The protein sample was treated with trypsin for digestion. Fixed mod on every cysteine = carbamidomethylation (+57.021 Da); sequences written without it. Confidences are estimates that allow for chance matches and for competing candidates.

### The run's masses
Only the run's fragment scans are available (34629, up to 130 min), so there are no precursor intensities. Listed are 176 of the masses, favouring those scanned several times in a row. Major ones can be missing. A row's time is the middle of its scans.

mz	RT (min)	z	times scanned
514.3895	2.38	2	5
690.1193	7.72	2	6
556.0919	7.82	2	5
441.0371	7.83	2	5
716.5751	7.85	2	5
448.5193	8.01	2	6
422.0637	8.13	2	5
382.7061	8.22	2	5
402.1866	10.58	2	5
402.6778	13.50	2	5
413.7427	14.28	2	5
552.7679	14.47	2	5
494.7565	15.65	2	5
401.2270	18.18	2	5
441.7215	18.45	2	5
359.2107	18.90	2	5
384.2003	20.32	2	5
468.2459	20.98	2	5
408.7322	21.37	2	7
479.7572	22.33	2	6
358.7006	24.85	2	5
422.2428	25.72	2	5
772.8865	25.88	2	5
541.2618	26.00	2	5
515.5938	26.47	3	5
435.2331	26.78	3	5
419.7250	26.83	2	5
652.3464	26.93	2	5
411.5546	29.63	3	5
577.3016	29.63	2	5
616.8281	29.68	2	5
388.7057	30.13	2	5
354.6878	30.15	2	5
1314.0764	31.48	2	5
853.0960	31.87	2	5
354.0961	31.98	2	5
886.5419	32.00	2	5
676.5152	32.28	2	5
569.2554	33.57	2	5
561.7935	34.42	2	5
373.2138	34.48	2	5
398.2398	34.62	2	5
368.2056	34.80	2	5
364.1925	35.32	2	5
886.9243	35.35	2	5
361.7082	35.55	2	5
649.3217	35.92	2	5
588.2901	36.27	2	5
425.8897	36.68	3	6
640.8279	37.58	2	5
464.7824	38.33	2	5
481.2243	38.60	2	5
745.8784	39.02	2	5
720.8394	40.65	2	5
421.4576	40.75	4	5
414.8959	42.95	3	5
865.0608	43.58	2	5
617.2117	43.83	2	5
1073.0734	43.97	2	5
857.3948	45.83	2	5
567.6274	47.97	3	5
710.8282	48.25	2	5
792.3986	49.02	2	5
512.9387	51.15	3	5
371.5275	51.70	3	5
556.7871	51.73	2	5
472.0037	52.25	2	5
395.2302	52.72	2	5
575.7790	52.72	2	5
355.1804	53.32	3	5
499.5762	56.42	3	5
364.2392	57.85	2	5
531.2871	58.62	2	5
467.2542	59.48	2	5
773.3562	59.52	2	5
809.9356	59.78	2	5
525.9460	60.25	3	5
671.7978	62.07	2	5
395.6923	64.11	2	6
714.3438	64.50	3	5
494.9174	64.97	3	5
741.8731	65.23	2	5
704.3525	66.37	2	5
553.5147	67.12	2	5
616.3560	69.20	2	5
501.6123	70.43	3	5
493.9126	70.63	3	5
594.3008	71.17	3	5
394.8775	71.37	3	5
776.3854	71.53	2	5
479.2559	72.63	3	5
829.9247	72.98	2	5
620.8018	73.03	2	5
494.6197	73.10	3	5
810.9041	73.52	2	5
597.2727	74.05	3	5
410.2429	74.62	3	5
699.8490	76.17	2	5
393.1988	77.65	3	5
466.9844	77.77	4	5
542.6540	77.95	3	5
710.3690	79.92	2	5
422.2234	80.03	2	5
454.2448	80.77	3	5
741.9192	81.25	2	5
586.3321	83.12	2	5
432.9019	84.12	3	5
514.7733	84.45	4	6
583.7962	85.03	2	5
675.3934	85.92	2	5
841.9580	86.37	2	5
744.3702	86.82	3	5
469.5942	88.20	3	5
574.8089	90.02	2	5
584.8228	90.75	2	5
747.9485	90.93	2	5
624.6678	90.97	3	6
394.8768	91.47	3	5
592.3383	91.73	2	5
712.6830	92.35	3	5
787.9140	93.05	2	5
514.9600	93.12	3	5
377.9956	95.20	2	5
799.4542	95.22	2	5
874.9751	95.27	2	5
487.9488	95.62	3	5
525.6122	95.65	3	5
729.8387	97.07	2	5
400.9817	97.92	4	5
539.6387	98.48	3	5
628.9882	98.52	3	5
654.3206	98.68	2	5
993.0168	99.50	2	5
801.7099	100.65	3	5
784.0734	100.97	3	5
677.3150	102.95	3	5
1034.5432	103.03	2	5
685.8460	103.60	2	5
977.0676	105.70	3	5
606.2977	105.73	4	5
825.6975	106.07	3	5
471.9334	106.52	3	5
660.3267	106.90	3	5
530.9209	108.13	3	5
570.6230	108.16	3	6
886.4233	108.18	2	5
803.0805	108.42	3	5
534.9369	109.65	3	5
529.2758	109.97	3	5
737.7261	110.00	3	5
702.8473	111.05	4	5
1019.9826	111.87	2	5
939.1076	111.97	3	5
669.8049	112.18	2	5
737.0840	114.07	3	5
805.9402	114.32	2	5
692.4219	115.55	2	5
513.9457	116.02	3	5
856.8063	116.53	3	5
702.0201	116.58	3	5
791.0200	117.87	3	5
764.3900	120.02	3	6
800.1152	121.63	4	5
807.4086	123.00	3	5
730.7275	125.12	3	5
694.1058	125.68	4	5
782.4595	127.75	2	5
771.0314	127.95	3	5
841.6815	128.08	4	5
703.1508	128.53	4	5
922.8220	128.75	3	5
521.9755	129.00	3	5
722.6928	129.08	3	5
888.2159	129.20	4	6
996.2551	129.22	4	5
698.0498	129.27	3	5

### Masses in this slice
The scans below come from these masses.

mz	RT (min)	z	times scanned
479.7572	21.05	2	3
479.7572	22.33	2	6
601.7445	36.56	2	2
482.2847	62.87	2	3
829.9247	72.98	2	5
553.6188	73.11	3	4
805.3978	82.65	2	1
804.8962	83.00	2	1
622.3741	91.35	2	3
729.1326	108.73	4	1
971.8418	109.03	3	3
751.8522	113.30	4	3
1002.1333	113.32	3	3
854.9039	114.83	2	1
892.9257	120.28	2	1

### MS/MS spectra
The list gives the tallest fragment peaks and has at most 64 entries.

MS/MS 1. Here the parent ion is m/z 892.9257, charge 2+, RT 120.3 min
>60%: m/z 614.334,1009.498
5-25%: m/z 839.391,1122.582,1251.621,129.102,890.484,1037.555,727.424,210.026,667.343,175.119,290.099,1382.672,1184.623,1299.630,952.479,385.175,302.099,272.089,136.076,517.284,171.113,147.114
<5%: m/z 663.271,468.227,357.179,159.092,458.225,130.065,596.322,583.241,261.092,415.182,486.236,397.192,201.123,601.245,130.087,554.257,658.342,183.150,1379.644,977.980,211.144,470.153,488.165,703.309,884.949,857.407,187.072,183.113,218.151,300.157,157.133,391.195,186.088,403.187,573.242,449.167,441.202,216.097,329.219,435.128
Candidates:
- SDSLMEIGLGDLYSER (near certain)
Peaks accounted for: 175.119 y1 | 391.195 y3 | 554.257 y4 | 667.343 y5 | 839.391 y7 | 952.479 y8 | 1009.498 y9 | 1122.582 y10 | 1251.621 y11 | 1382.672 y12 | 290.099 b3 | 403.187 b4 | 663.271 b6 | 468.227 y8-NH3 2+ | 272.089 b3-H2O | 385.175 b4-H2O | 183.113 int SL-H2O | 201.123 int SL | 261.092 int ME | 136.076 imm(Y)
Further peaks fit a co-eluting peptide: LGEDADFFYLPPMAAK/2 at m/z 892.93, with 147.114 y1 | 171.113 b2 | 218.151 y2 | 300.157 b3 | 415.182 b4 | 517.284 y5 | 601.245 b6 | 614.334 y6 | 890.484 y8 | 1037.555 y9 | 1184.623 y10

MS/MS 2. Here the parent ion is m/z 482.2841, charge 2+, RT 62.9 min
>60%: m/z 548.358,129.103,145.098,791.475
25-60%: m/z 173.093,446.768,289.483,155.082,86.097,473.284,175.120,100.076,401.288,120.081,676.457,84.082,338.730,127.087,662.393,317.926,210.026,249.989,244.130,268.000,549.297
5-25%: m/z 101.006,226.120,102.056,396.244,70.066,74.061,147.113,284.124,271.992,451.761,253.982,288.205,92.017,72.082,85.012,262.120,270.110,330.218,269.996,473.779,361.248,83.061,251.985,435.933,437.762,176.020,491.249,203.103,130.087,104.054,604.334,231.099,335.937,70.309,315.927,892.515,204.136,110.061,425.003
Candidates:
- ATDKFILR (near certain)
Peaks accounted for: 175.120 y1 | 288.205 y2 | 401.288 y3 | 548.358 y4 | 676.457 y5 | 338.730 y5 2+ | 791.475 y6 | 396.244 y6 2+ | 446.768 y7 2+ | 173.093 b2 | 330.218 y5-NH3 2+ | 437.762 y7-H2O 2+ | 155.082 b2-H2O | 270.110 b3-H2O | 145.098 a2 | 473.284 prec-H2O 2+ | 244.130 int DK | 74.061 imm(T) | 84.082 imm(K-NH3) | 86.097 imm(L/I) | 120.081 imm(F)

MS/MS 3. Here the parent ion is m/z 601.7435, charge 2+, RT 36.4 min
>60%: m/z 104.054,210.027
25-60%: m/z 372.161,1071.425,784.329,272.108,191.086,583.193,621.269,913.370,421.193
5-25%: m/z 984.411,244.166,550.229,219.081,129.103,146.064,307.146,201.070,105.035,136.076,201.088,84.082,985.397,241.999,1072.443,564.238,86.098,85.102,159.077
Candidates:
- MSAEYAENCK (near certain)
Peaks accounted for: 307.146 y2 | 421.193 y3 | 550.229 y4 | 621.269 y5 | 784.329 y6 | 913.370 y7 | 984.411 y8 | 1071.425 y9 | 219.081 b2 | 129.103 y1-H2O | 201.070 b2-H2O | 272.108 b3-H2O | 191.086 a2 | 159.077 int SA | 201.088 int AE | 84.082 imm(K-NH3) | 104.054 imm(M) | 136.076 imm(Y)

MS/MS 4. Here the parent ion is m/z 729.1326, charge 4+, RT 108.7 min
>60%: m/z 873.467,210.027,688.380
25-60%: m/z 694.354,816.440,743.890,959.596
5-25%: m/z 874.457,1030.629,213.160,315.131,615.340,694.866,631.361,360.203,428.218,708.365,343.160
Candidates:
- LVAESMSKDLGQQVIVENVGGAGGTLGAGR (very likely)
Peaks accounted for: 360.203 y4 | 631.361 y7 | 688.380 y8 | 816.440 y10 | 873.467 y11 | 213.160 b2 | 694.354 b13 2+ | 743.890 b14 2+

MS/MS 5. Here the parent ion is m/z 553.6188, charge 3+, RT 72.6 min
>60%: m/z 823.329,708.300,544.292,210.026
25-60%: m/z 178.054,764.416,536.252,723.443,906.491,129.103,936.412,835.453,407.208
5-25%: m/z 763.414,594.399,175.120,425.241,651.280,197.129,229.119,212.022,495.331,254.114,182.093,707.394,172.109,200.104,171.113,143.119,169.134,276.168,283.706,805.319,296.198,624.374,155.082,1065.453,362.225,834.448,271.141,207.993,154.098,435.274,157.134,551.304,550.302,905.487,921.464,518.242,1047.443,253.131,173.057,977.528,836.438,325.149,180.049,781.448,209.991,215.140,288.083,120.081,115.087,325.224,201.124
Candidates:
- VAKPVVELDGDEMTR (near certain)
Peaks accounted for: 175.120 y1 | 276.168 y2 | 407.208 y3 | 536.252 y4 | 651.280 y5 | 708.300 y6 | 823.329 y7 | 936.412 y8 | 1065.453 y9 | 171.113 b2 | 495.331 b5 | 594.399 b6 | 723.443 b7 | 362.225 b7 2+ | 518.242 y4-H2O | 805.319 y7-H2O | 1047.443 y9-H2O | 143.119 a2 | 169.134 int PV-CO | 173.057 int DG | 197.129 int PV | 201.124 int VE-CO | 229.119 int VE | 288.083 int DGD | 296.198 int PVV | 325.224 int KPV | 425.241 int PVVE

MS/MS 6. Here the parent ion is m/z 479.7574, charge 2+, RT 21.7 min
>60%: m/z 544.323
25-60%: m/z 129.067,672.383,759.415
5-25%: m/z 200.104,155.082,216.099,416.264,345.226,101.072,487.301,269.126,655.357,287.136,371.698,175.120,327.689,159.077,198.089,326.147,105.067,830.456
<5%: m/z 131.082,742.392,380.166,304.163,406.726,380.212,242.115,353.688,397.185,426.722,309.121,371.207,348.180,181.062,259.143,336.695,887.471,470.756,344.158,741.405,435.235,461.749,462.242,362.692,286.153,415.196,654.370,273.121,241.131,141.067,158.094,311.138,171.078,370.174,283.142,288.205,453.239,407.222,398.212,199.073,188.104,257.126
Candidates:
- AGASQGAAGLR (near certain)
Peaks accounted for: 175.120 y1 | 288.205 y2 | 345.226 y3 | 416.264 y4 | 487.301 y5 | 544.323 y6 | 672.383 y7 | 336.695 y7 2+ | 759.415 y8 | 380.212 y8 2+ | 830.456 y9 | 887.471 y10 | 129.067 b2 | 200.104 b3 | 287.136 b4 | 415.196 b5 | 158.094 y1-NH3 | 655.357 y7-NH3 | 741.405 y8-H2O | 742.392 y8-NH3 | 371.207 y8-H2O 2+ | 371.698 y8-NH3 2+ | 406.726 y9-H2O 2+ | 435.235 y10-H2O 2+ | 269.126 b4-H2O | 397.185 b5-H2O | 101.072 a2 | 259.143 a4 | 470.756 prec-H2O 2+ | 131.082 int AS-CO | 141.067 int AS-H2O | 159.077 int AS | 188.104 int SQ-CO | 198.089 int SQ-H2O | 216.099 int SQ | 257.126 int QGA | 273.121 int SQG | 344.158 int GASQ

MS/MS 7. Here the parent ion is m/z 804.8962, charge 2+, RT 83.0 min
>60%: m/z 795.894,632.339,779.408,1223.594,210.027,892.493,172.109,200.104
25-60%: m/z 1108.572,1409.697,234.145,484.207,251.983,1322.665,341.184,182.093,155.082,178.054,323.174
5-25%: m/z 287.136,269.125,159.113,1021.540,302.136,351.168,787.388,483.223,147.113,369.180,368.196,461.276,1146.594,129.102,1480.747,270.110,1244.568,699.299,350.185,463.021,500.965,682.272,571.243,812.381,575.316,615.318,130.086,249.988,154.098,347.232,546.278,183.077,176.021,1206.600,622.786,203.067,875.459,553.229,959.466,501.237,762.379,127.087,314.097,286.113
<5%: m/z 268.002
Candidates:
- QASVDSELFGNNISK (near certain)
Peaks accounted for: 147.113 y1 | 234.145 y2 | 347.232 y3 | 461.276 y4 | 575.316 y5 | 632.339 y6 | 779.408 y7 | 892.493 y8 | 1021.540 y9 | 1108.572 y10 | 1223.594 y11 | 1322.665 y12 | 1409.697 y13 | 1480.747 y14 | 200.104 b2 | 287.136 b3 | 501.237 b5 | 129.102 y1-H2O | 130.086 y1-NH3 | 615.318 y6-NH3 | 762.379 y7-NH3 | 875.459 y8-NH3 | 546.278 y10-NH3 2+ | 182.093 b2-H2O | 183.077 b2-NH3 | 269.125 b3-H2O | 270.110 b3-NH3 | 368.196 b4-H2O | 369.180 b4-NH3 | 483.223 b5-H2O | 484.207 b5-NH3 | 571.243 b6-NH3 | 699.299 b7-H2O | 812.381 b8-H2O | 1244.568 b12-H2O | 172.109 a2 | 795.894 prec-H2O 2+ | 203.067 int DS | 286.113 int GNN | 302.136 int SVD

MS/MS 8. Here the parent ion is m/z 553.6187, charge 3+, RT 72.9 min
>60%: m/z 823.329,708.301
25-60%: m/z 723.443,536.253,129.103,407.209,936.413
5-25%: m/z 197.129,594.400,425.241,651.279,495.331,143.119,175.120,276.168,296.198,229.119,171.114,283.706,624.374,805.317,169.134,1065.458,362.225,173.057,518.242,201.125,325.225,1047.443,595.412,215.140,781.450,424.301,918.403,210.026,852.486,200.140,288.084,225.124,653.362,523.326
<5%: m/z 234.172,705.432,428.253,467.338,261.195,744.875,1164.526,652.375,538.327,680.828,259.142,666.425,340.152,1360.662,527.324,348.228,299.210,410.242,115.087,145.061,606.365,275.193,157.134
Same precursor as scan 5 and at about the same time. The peaks in common include that scan's y2, y3, y4, y5, y6, y7, y8 and y9.
Candidates:
- VAKPVVELDGDEMTR (near certain)
Peaks accounted for: 175.120 y1 | 276.168 y2 | 407.209 y3 | 536.253 y4 | 651.279 y5 | 708.301 y6 | 823.329 y7 | 936.413 y8 | 1065.458 y9 | 1164.526 y10 | 680.828 y12 2+ | 744.875 y13 2+ | 171.114 b2 | 299.210 b3 | 495.331 b5 | 594.400 b6 | 723.443 b7 | 362.225 b7 2+ | 259.142 y2-NH3 | 518.242 y4-H2O | 805.317 y7-H2O | 918.403 y8-H2O | 1047.443 y9-H2O | 705.432 b7-H2O | 143.119 a2 | 467.338 a5 | 145.061 int DG-CO | 169.134 int PV-CO | 173.057 int DG | 197.129 int PV | 200.140 int AK | 201.125 int VE-CO | 229.119 int VE | 288.084 int DGD | 296.198 int PVV | 325.225 int KPV | 425.241 int PVVE | 538.327 int PVVEL

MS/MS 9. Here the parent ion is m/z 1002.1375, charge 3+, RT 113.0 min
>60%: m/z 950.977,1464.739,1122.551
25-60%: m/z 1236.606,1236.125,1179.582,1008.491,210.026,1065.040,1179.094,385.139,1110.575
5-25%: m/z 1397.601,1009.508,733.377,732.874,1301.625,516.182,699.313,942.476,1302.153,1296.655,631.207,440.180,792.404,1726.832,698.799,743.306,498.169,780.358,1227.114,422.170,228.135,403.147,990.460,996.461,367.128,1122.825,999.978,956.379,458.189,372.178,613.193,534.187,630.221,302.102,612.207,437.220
Candidates:
- EGDTMNLDIDPTTHPAWTGGQHNLLDR (very likely)
Peaks accounted for: 1009.508 y9 | 1110.575 y10 | 1296.655 y11 | 1464.739 y13 | 732.874 y13 2+ | 950.977 y17 2+ | 1008.491 y18 2+ | 1065.040 y19 2+ | 1122.551 y20 2+ | 1179.094 y21 2+ | 1236.125 y22 2+ | 1301.625 y23 2+ | 302.102 b3 | 403.147 b4 | 534.187 b5 | 792.404 y14-H2O 2+ | 942.476 y17-NH3 2+ | 999.978 y18-NH3 2+ | 1227.114 y22-H2O 2+ | 385.139 b4-H2O | 516.182 b5-H2O | 630.221 b6-H2O | 631.207 b6-NH3 | 743.306 b7-H2O | 996.461 prec-NH3 3+ | 228.135 int NL | 733.377 y13 2+ isotope

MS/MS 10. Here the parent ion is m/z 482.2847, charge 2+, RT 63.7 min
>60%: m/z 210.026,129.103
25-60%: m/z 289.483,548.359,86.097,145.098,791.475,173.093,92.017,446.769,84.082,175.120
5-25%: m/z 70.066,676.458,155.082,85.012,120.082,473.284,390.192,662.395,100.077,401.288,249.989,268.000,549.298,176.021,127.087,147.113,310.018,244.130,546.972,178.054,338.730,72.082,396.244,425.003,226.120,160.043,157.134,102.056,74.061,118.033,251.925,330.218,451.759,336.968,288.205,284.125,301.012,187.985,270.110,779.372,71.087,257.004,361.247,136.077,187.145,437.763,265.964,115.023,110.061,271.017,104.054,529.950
Same precursor as scan 2. Shared peaks include scan 2's y2, y3, y4, y5, y5 2+, y6, y6 2+ and y7 2+.
Candidates:
- ATDKFILR (near certain)
Peaks accounted for: 175.120 y1 | 288.205 y2 | 401.288 y3 | 548.359 y4 | 676.458 y5 | 338.730 y5 2+ | 791.475 y6 | 396.244 y6 2+ | 446.769 y7 2+ | 173.093 b2 | 330.218 y5-NH3 2+ | 437.763 y7-H2O 2+ | 155.082 b2-H2O | 270.110 b3-H2O | 145.098 a2 | 473.284 prec-H2O 2+ | 74.061 imm(T) | 84.082 imm(K-NH3) | 86.097 imm(L/I) | 120.082 imm(F)

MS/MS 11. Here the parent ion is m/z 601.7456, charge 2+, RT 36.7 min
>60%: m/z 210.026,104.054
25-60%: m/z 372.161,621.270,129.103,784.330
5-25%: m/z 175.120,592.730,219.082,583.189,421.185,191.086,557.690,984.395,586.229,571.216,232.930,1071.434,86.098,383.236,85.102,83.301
Same precursor as scan 3 and at about the same time. Shared peaks include scan 3's b2, y3, y5, y6, y8 and y9.
Candidates:
- MSAEYAENCK (near certain)
Peaks accounted for: 421.185 y3 | 621.270 y5 | 784.330 y6 | 984.395 y8 | 1071.434 y9 | 219.082 b2 | 129.103 y1-H2O | 191.086 a2 | 592.730 prec-H2O 2+ | 104.054 imm(M)

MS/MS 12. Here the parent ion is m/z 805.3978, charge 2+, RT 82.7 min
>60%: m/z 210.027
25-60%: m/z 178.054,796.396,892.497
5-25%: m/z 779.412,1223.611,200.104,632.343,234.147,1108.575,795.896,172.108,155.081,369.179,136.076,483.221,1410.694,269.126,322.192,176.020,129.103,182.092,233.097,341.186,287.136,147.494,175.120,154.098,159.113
Candidates:
- QASVDSELFGNNISK with an M+1 precursor (near certain)
Peaks accounted for: 234.147 y2 | 632.343 y6 | 779.412 y7 | 892.497 y8 | 1108.575 y10 | 1223.611 y11 | 200.104 b2 | 287.136 b3 | 129.103 y1-H2O | 182.092 b2-H2O | 269.126 b3-H2O | 369.179 b4-NH3 | 483.221 b5-H2O | 172.108 a2 | 795.896 prec-H2O 2+ | 796.396 prec-NH3 2+

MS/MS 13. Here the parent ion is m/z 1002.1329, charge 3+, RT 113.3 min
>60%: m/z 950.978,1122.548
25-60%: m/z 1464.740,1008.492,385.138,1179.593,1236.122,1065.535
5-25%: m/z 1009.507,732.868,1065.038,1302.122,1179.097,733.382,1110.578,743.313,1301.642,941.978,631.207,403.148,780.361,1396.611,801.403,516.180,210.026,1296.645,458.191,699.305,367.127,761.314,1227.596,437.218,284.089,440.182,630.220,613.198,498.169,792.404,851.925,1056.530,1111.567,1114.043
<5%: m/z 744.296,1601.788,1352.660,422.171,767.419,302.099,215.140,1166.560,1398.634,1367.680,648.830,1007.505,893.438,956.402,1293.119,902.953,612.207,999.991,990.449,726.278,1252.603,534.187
The same precursor as scan 9 and at about the same time. Recurring here: that scan's y13 2+, y17 2+, y18 2+, y19 2+, y20 2+, y21 2+, y22 2+ and y23 2+.
Candidates:
- EGDTMNLDIDPTTHPAWTGGQHNLLDR (near certain)
Peaks accounted for: 767.419 y6 | 1009.507 y9 | 1110.578 y10 | 1296.645 y11 | 648.830 y11 2+ | 1367.680 y12 | 1464.740 y13 | 732.868 y13 2+ | 1601.788 y14 | 801.403 y14 2+ | 851.925 y15 2+ | 950.978 y17 2+ | 1008.492 y18 2+ | 1065.038 y19 2+ | 1122.548 y20 2+ | 1179.097 y21 2+ | 1236.122 y22 2+ | 1301.642 y23 2+ | 302.099 b3 | 403.148 b4 | 534.187 b5 | 761.314 b7 | 792.404 y14-H2O 2+ | 893.438 y16-H2O 2+ | 941.978 y17-H2O 2+ | 999.991 y18-NH3 2+ | 1056.530 y19-NH3 2+ | 1114.043 y20-NH3 2+ | 1227.596 y22-NH3 2+ | 1293.119 y23-NH3 2+ | 284.089 b3-H2O | 385.138 b4-H2O | 516.180 b5-H2O | 630.220 b6-H2O | 631.207 b6-NH3 | 743.313 b7-H2O | 744.296 b7-NH3 | 437.218 int PTTH | 1065.535 y19 2+ isotope | 1179.593 y21 2+ isotope

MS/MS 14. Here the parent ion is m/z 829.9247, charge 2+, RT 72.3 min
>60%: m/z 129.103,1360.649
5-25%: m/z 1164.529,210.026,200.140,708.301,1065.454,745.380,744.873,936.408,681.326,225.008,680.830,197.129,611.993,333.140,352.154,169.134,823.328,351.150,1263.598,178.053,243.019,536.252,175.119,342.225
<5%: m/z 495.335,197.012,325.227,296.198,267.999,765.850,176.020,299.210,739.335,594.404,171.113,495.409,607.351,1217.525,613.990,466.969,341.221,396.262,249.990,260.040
The same neutral mass as scan 5, in a different charge state and at about the same time. Recurring here: that scan's b5, b6, y1, y4, y6, y7, y8 and y9.
Candidates:
- VAKPVVELDGDEMTR (near certain)
Peaks accounted for: 175.119 y1 | 536.252 y4 | 708.301 y6 | 823.328 y7 | 936.408 y8 | 1065.454 y9 | 1164.529 y10 | 1263.598 y11 | 1360.649 y12 | 680.830 y12 2+ | 744.873 y13 2+ | 171.113 b2 | 299.210 b3 | 396.262 b4 | 495.335 b5 | 594.404 b6 | 169.134 int PV-CO | 197.129 int PV | 200.140 int AK | 296.198 int PVV | 325.227 int KPV | 681.326 y12 2+ isotope | 745.380 y13 2+ isotope

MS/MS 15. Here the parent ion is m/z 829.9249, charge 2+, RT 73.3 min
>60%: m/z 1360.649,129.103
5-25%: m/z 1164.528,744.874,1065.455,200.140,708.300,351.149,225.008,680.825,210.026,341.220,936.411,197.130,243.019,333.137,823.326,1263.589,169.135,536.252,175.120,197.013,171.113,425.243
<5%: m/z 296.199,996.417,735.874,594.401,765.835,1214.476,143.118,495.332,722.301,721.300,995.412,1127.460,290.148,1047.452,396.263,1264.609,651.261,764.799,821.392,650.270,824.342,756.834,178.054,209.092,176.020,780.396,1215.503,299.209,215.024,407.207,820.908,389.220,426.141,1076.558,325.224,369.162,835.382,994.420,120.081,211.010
The same precursor as scan 14. The peaks in common include scan 14's y7, y8, y9, y10, y11, y12, y12 2+ and y13 2+.
Candidates:
- VAKPVVELDGDEMTR (near certain)
Peaks accounted for: 175.120 y1 | 407.207 y3 | 536.252 y4 | 708.300 y6 | 823.326 y7 | 936.411 y8 | 1065.455 y9 | 1164.528 y10 | 1263.589 y11 | 1360.649 y12 | 680.825 y12 2+ | 744.874 y13 2+ | 780.396 y14 2+ | 171.113 b2 | 299.209 b3 | 396.263 b4 | 495.332 b5 | 594.401 b6 | 1047.452 y9-H2O | 735.874 y13-H2O 2+ | 143.118 a2 | 169.135 int PV-CO | 197.130 int PV | 200.140 int AK | 296.199 int PVV | 325.224 int KPV | 425.243 int PVVE

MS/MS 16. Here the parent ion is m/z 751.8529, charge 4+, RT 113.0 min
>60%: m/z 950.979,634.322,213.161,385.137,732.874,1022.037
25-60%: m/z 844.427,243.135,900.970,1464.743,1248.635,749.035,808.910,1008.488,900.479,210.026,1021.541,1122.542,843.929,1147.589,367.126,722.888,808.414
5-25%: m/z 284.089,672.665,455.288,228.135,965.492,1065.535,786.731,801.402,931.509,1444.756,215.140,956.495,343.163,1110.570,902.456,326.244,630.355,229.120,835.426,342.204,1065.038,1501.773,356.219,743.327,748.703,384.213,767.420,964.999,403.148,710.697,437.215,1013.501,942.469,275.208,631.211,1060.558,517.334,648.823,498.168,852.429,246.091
Same neutral mass as scan 13, at another charge and at about the same time. Recurring here: scan 13's y11 2+, y13, y13 2+, y14 2+, y17 2+, y18 2+, y19 2+ and y20 2+.
Candidates:
- EGDTMNLDIDPTTHPAWTGGQHNLLDR (very likely)
Peaks accounted for: 630.355 y5 | 767.420 y6 | 384.213 y6 2+ | 1110.570 y10 | 648.823 y11 2+ | 1464.743 y13 | 732.874 y13 2+ | 801.402 y14 2+ | 902.456 y16 2+ | 950.979 y17 2+ | 634.322 y17 3+ | 1008.488 y18 2+ | 672.665 y18 3+ | 1065.038 y19 2+ | 1122.542 y20 2+ | 748.703 y20 3+ | 403.148 b4 | 942.469 y17-NH3 2+ | 284.089 b3-H2O | 385.137 b4-H2O | 631.211 b6-NH3 | 342.204 int LDI | 343.163 int NLD | 437.215 int PTTH | 749.035 y20 3+ isotope | 1065.535 y19 2+ isotope
Further peaks fit a co-eluting peptide: IVLELANGPVTSEADEVLEKK/3 at m/z 752.08, with 213.161 b2 | 275.208 y2 | 326.244 b3 | 455.288 b4 | 517.334 y4 | 931.509 y8 | 1060.558 y9 | 1147.589 y10 | 1248.635 y11 | 1444.756 y13 | 1501.773 y14

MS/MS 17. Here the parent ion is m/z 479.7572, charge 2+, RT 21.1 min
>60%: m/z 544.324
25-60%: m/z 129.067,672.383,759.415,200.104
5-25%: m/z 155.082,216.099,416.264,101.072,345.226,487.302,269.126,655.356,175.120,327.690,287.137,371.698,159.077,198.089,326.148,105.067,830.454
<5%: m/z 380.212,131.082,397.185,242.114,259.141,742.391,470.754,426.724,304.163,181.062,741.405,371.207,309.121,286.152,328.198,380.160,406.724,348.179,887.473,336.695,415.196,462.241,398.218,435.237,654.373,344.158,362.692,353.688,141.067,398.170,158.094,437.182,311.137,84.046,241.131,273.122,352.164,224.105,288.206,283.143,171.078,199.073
Same precursor as scan 6. Shared peaks include scan 6's y5, y6, y7, y7 2+, y8, y8 2+, y9 and y10.
Candidates:
- AGASQGAAGLR (near certain)
Peaks accounted for: 175.120 y1 | 288.206 y2 | 345.226 y3 | 416.264 y4 | 487.302 y5 | 544.324 y6 | 672.383 y7 | 336.695 y7 2+ | 759.415 y8 | 380.212 y8 2+ | 830.454 y9 | 887.473 y10 | 129.067 b2 | 200.104 b3 | 287.137 b4 | 415.196 b5 | 158.094 y1-NH3 | 328.198 y3-NH3 | 655.356 y7-NH3 | 741.405 y8-H2O | 742.391 y8-NH3 | 371.207 y8-H2O 2+ | 371.698 y8-NH3 2+ | 406.724 y9-H2O 2+ | 435.237 y10-H2O 2+ | 269.126 b4-H2O | 397.185 b5-H2O | 398.170 b5-NH3 | 101.072 a2 | 259.141 a4 | 470.754 prec-H2O 2+ | 131.082 int AS-CO | 141.067 int AS-H2O | 159.077 int AS | 198.089 int SQ-H2O | 216.099 int SQ | 273.122 int SQG | 344.158 int GASQ | 84.046 imm(Q-NH3)

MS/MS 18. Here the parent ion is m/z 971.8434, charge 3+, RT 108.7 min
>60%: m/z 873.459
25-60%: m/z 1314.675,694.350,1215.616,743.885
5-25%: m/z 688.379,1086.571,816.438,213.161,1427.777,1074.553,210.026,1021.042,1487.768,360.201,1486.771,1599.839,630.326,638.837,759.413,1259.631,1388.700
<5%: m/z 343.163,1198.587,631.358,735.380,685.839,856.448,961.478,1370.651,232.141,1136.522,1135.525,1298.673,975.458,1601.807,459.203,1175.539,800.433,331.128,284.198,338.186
Same neutral mass as scan 4, in a different charge state and at about the same time. Shared peaks include that scan's b2, b13 2+, b14 2+, y4, y7, y8, y10 and y11.
Candidates:
- LVAESMSKDLGQQVIVENVGGAGGTLGAGR (near certain)
Peaks accounted for: 232.141 y2 | 360.201 y4 | 631.358 y7 | 688.379 y8 | 759.413 y9 | 816.438 y10 | 873.459 y11 | 1086.571 y13 | 1215.616 y14 | 1314.675 y15 | 1427.777 y16 | 213.161 b2 | 284.198 b3 | 961.478 b9 | 1074.553 b10 | 1259.631 b12 | 630.326 b12 2+ | 694.350 b13 2+ | 1486.771 b14 | 743.885 b14 2+ | 1599.839 b15 | 800.433 b15 2+ | 1021.042 b19 2+ | 1198.587 y14-NH3 | 1370.651 b13-NH3 | 685.839 b13-NH3 2+ | 735.380 b14-NH3 2+ | 343.163 int VEN | 1487.768 b14 isotope

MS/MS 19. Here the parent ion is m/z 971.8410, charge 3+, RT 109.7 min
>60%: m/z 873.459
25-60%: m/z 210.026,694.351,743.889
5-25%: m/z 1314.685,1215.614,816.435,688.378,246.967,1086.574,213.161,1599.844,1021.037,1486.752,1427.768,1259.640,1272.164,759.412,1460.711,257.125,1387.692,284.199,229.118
The same neutral mass as scan 4, in a different charge state. Shared peaks include that scan's b2, b13 2+, b14 2+, y8, y10 and y11.
Candidates:
- LVAESMSKDLGQQVIVENVGGAGGTLGAGR (very likely)
Peaks accounted for: 688.378 y8 | 759.412 y9 | 816.435 y10 | 873.459 y11 | 1086.574 y13 | 1215.614 y14 | 1314.685 y15 | 1427.768 y16 | 213.161 b2 | 284.199 b3 | 1259.640 b12 | 1387.692 b13 | 694.351 b13 2+ | 1486.752 b14 | 743.889 b14 2+ | 1599.844 b15 | 1021.037 b19 2+ | 229.118 int DL | 257.125 int QQ

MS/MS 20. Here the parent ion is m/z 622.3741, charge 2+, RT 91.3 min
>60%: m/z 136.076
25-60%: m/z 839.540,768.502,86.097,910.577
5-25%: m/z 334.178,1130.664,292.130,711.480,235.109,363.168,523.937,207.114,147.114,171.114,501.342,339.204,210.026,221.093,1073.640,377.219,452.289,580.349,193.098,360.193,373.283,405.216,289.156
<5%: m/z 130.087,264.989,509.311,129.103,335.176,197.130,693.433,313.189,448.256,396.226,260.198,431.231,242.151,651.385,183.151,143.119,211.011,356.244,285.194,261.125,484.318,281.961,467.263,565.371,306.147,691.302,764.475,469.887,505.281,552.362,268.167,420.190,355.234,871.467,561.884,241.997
Candidates:
- IGYAAGPIQLIK (likely)
- IGYAAGPLQLIK (long shot)
Peaks accounted for (top candidate): 147.114 y1 | 260.198 y2 | 373.283 y3 | 501.342 y4 | 711.480 y6 | 356.244 y6 2+ | 768.502 y7 | 839.540 y8 | 910.577 y9 | 1073.640 y10 | 1130.664 y11 | 171.114 b2 | 334.178 b3 | 405.216 b4 | 871.467 b9 | 129.103 y1-H2O | 130.087 y1-NH3 | 484.318 y4-NH3 | 143.119 a2 | 377.219 a4 | 193.098 int GY-CO | 207.114 int YA-CO | 221.093 int GY | 235.109 int YA | 242.151 int IQ | 268.167 int GPI | 292.130 int GYA | 306.147 int YAA | 339.204 int PIQ | 355.234 int IQL | 363.168 int GYAA | 396.226 int GPIQ | 452.289 int PIQL | 565.371 int PIQLI | 86.097 imm(L/I) | 136.076 imm(Y)

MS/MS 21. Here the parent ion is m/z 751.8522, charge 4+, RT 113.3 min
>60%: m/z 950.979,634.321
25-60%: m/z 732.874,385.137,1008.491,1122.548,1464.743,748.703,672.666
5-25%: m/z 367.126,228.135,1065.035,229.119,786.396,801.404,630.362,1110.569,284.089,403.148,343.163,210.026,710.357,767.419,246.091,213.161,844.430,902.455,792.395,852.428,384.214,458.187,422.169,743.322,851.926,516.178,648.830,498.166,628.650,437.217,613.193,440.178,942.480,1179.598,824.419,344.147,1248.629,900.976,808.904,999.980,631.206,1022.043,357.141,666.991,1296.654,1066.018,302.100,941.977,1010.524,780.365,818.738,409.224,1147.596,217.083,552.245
Same precursor as scan 16 and at about the same time. Shared peaks include scan 16's y16 2+, y17 2+, y17 3+, y18 2+, y18 3+, y19 2+, y20 2+ and y20 3+.
Candidates:
- EGDTMNLDIDPTTHPAWTGGQHNLLDR (near certain)
Peaks accounted for: 630.362 y5 | 767.419 y6 | 384.214 y6 2+ | 1110.569 y10 | 1296.654 y11 | 648.830 y11 2+ | 1464.743 y13 | 732.874 y13 2+ | 801.404 y14 2+ | 851.926 y15 2+ | 902.455 y16 2+ | 950.979 y17 2+ | 634.321 y17 3+ | 1008.491 y18 2+ | 672.666 y18 3+ | 1065.035 y19 2+ | 710.357 y19 3+ | 1122.548 y20 2+ | 748.703 y20 3+ | 786.396 y21 3+ | 302.100 b3 | 403.148 b4 | 792.395 y14-H2O 2+ | 941.977 y17-H2O 2+ | 999.980 y18-NH3 2+ | 284.089 b3-H2O | 385.137 b4-H2O | 516.178 b5-H2O | 631.206 b6-NH3 | 217.083 int DT | 228.135 int NL | 229.119 int LD | 246.091 int MN | 343.163 int NLD | 344.147 int DID | 437.217 int PTTH | 852.428 y15 2+ isotope | 942.480 y17-H2O 2+ isotope

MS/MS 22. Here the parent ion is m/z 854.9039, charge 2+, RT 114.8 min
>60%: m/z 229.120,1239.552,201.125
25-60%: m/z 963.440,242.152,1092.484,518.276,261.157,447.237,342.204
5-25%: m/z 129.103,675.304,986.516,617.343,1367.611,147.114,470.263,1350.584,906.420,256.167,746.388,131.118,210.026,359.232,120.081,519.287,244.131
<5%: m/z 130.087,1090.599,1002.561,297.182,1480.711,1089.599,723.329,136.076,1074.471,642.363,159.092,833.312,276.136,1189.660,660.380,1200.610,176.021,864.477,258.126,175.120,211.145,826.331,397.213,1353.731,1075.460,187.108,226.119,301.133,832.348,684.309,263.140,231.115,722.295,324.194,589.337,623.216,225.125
Candidates:
- DILQFEGCEVAWNK (near certain)
Peaks accounted for: 147.114 y1 | 261.157 y2 | 447.237 y3 | 518.276 y4 | 617.343 y5 | 746.388 y6 | 906.420 y7 | 1239.552 y10 | 1367.611 y11 | 684.309 y11 2+ | 229.120 b2 | 342.204 b3 | 470.263 b4 | 129.103 y1-H2O | 130.087 y1-NH3 | 244.131 y2-NH3 | 1350.584 y11-NH3 | 675.304 y11-H2O 2+ | 324.194 b3-H2O | 1074.471 b9-H2O | 201.125 a2 | 242.152 int LQ | 258.126 int AW | 276.136 int QF | 301.133 int WN | 120.081 imm(F) | 159.092 imm(W)

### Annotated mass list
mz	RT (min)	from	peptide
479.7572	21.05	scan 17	AGASQGAAGLR
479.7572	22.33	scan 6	AGASQGAAGLR
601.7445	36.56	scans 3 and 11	MSAEYAENCK
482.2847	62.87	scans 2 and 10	ATDKFILR
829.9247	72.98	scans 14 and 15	VAKPVVELDGDEMTR
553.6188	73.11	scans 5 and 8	VAKPVVELDGDEMTR
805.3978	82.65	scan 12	QASVDSELFGNNISK with an M+1 precursor
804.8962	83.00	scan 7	QASVDSELFGNNISK
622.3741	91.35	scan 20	IGYAAGPIQLIK (I or L uncertain)
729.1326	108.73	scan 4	LVAESMSKDLGQQVIVENVGGAGGTLGAGR
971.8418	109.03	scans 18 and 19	LVAESMSKDLGQQVIVENVGGAGGTLGAGR
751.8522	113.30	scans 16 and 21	EGDTMNLDIDPTTHPAWTGGQHNLLDR
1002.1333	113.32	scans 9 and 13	EGDTMNLDIDPTTHPAWTGGQHNLLDR
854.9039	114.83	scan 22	DILQFEGCEVAWNK
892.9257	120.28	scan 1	SDSLMEIGLGDLYSER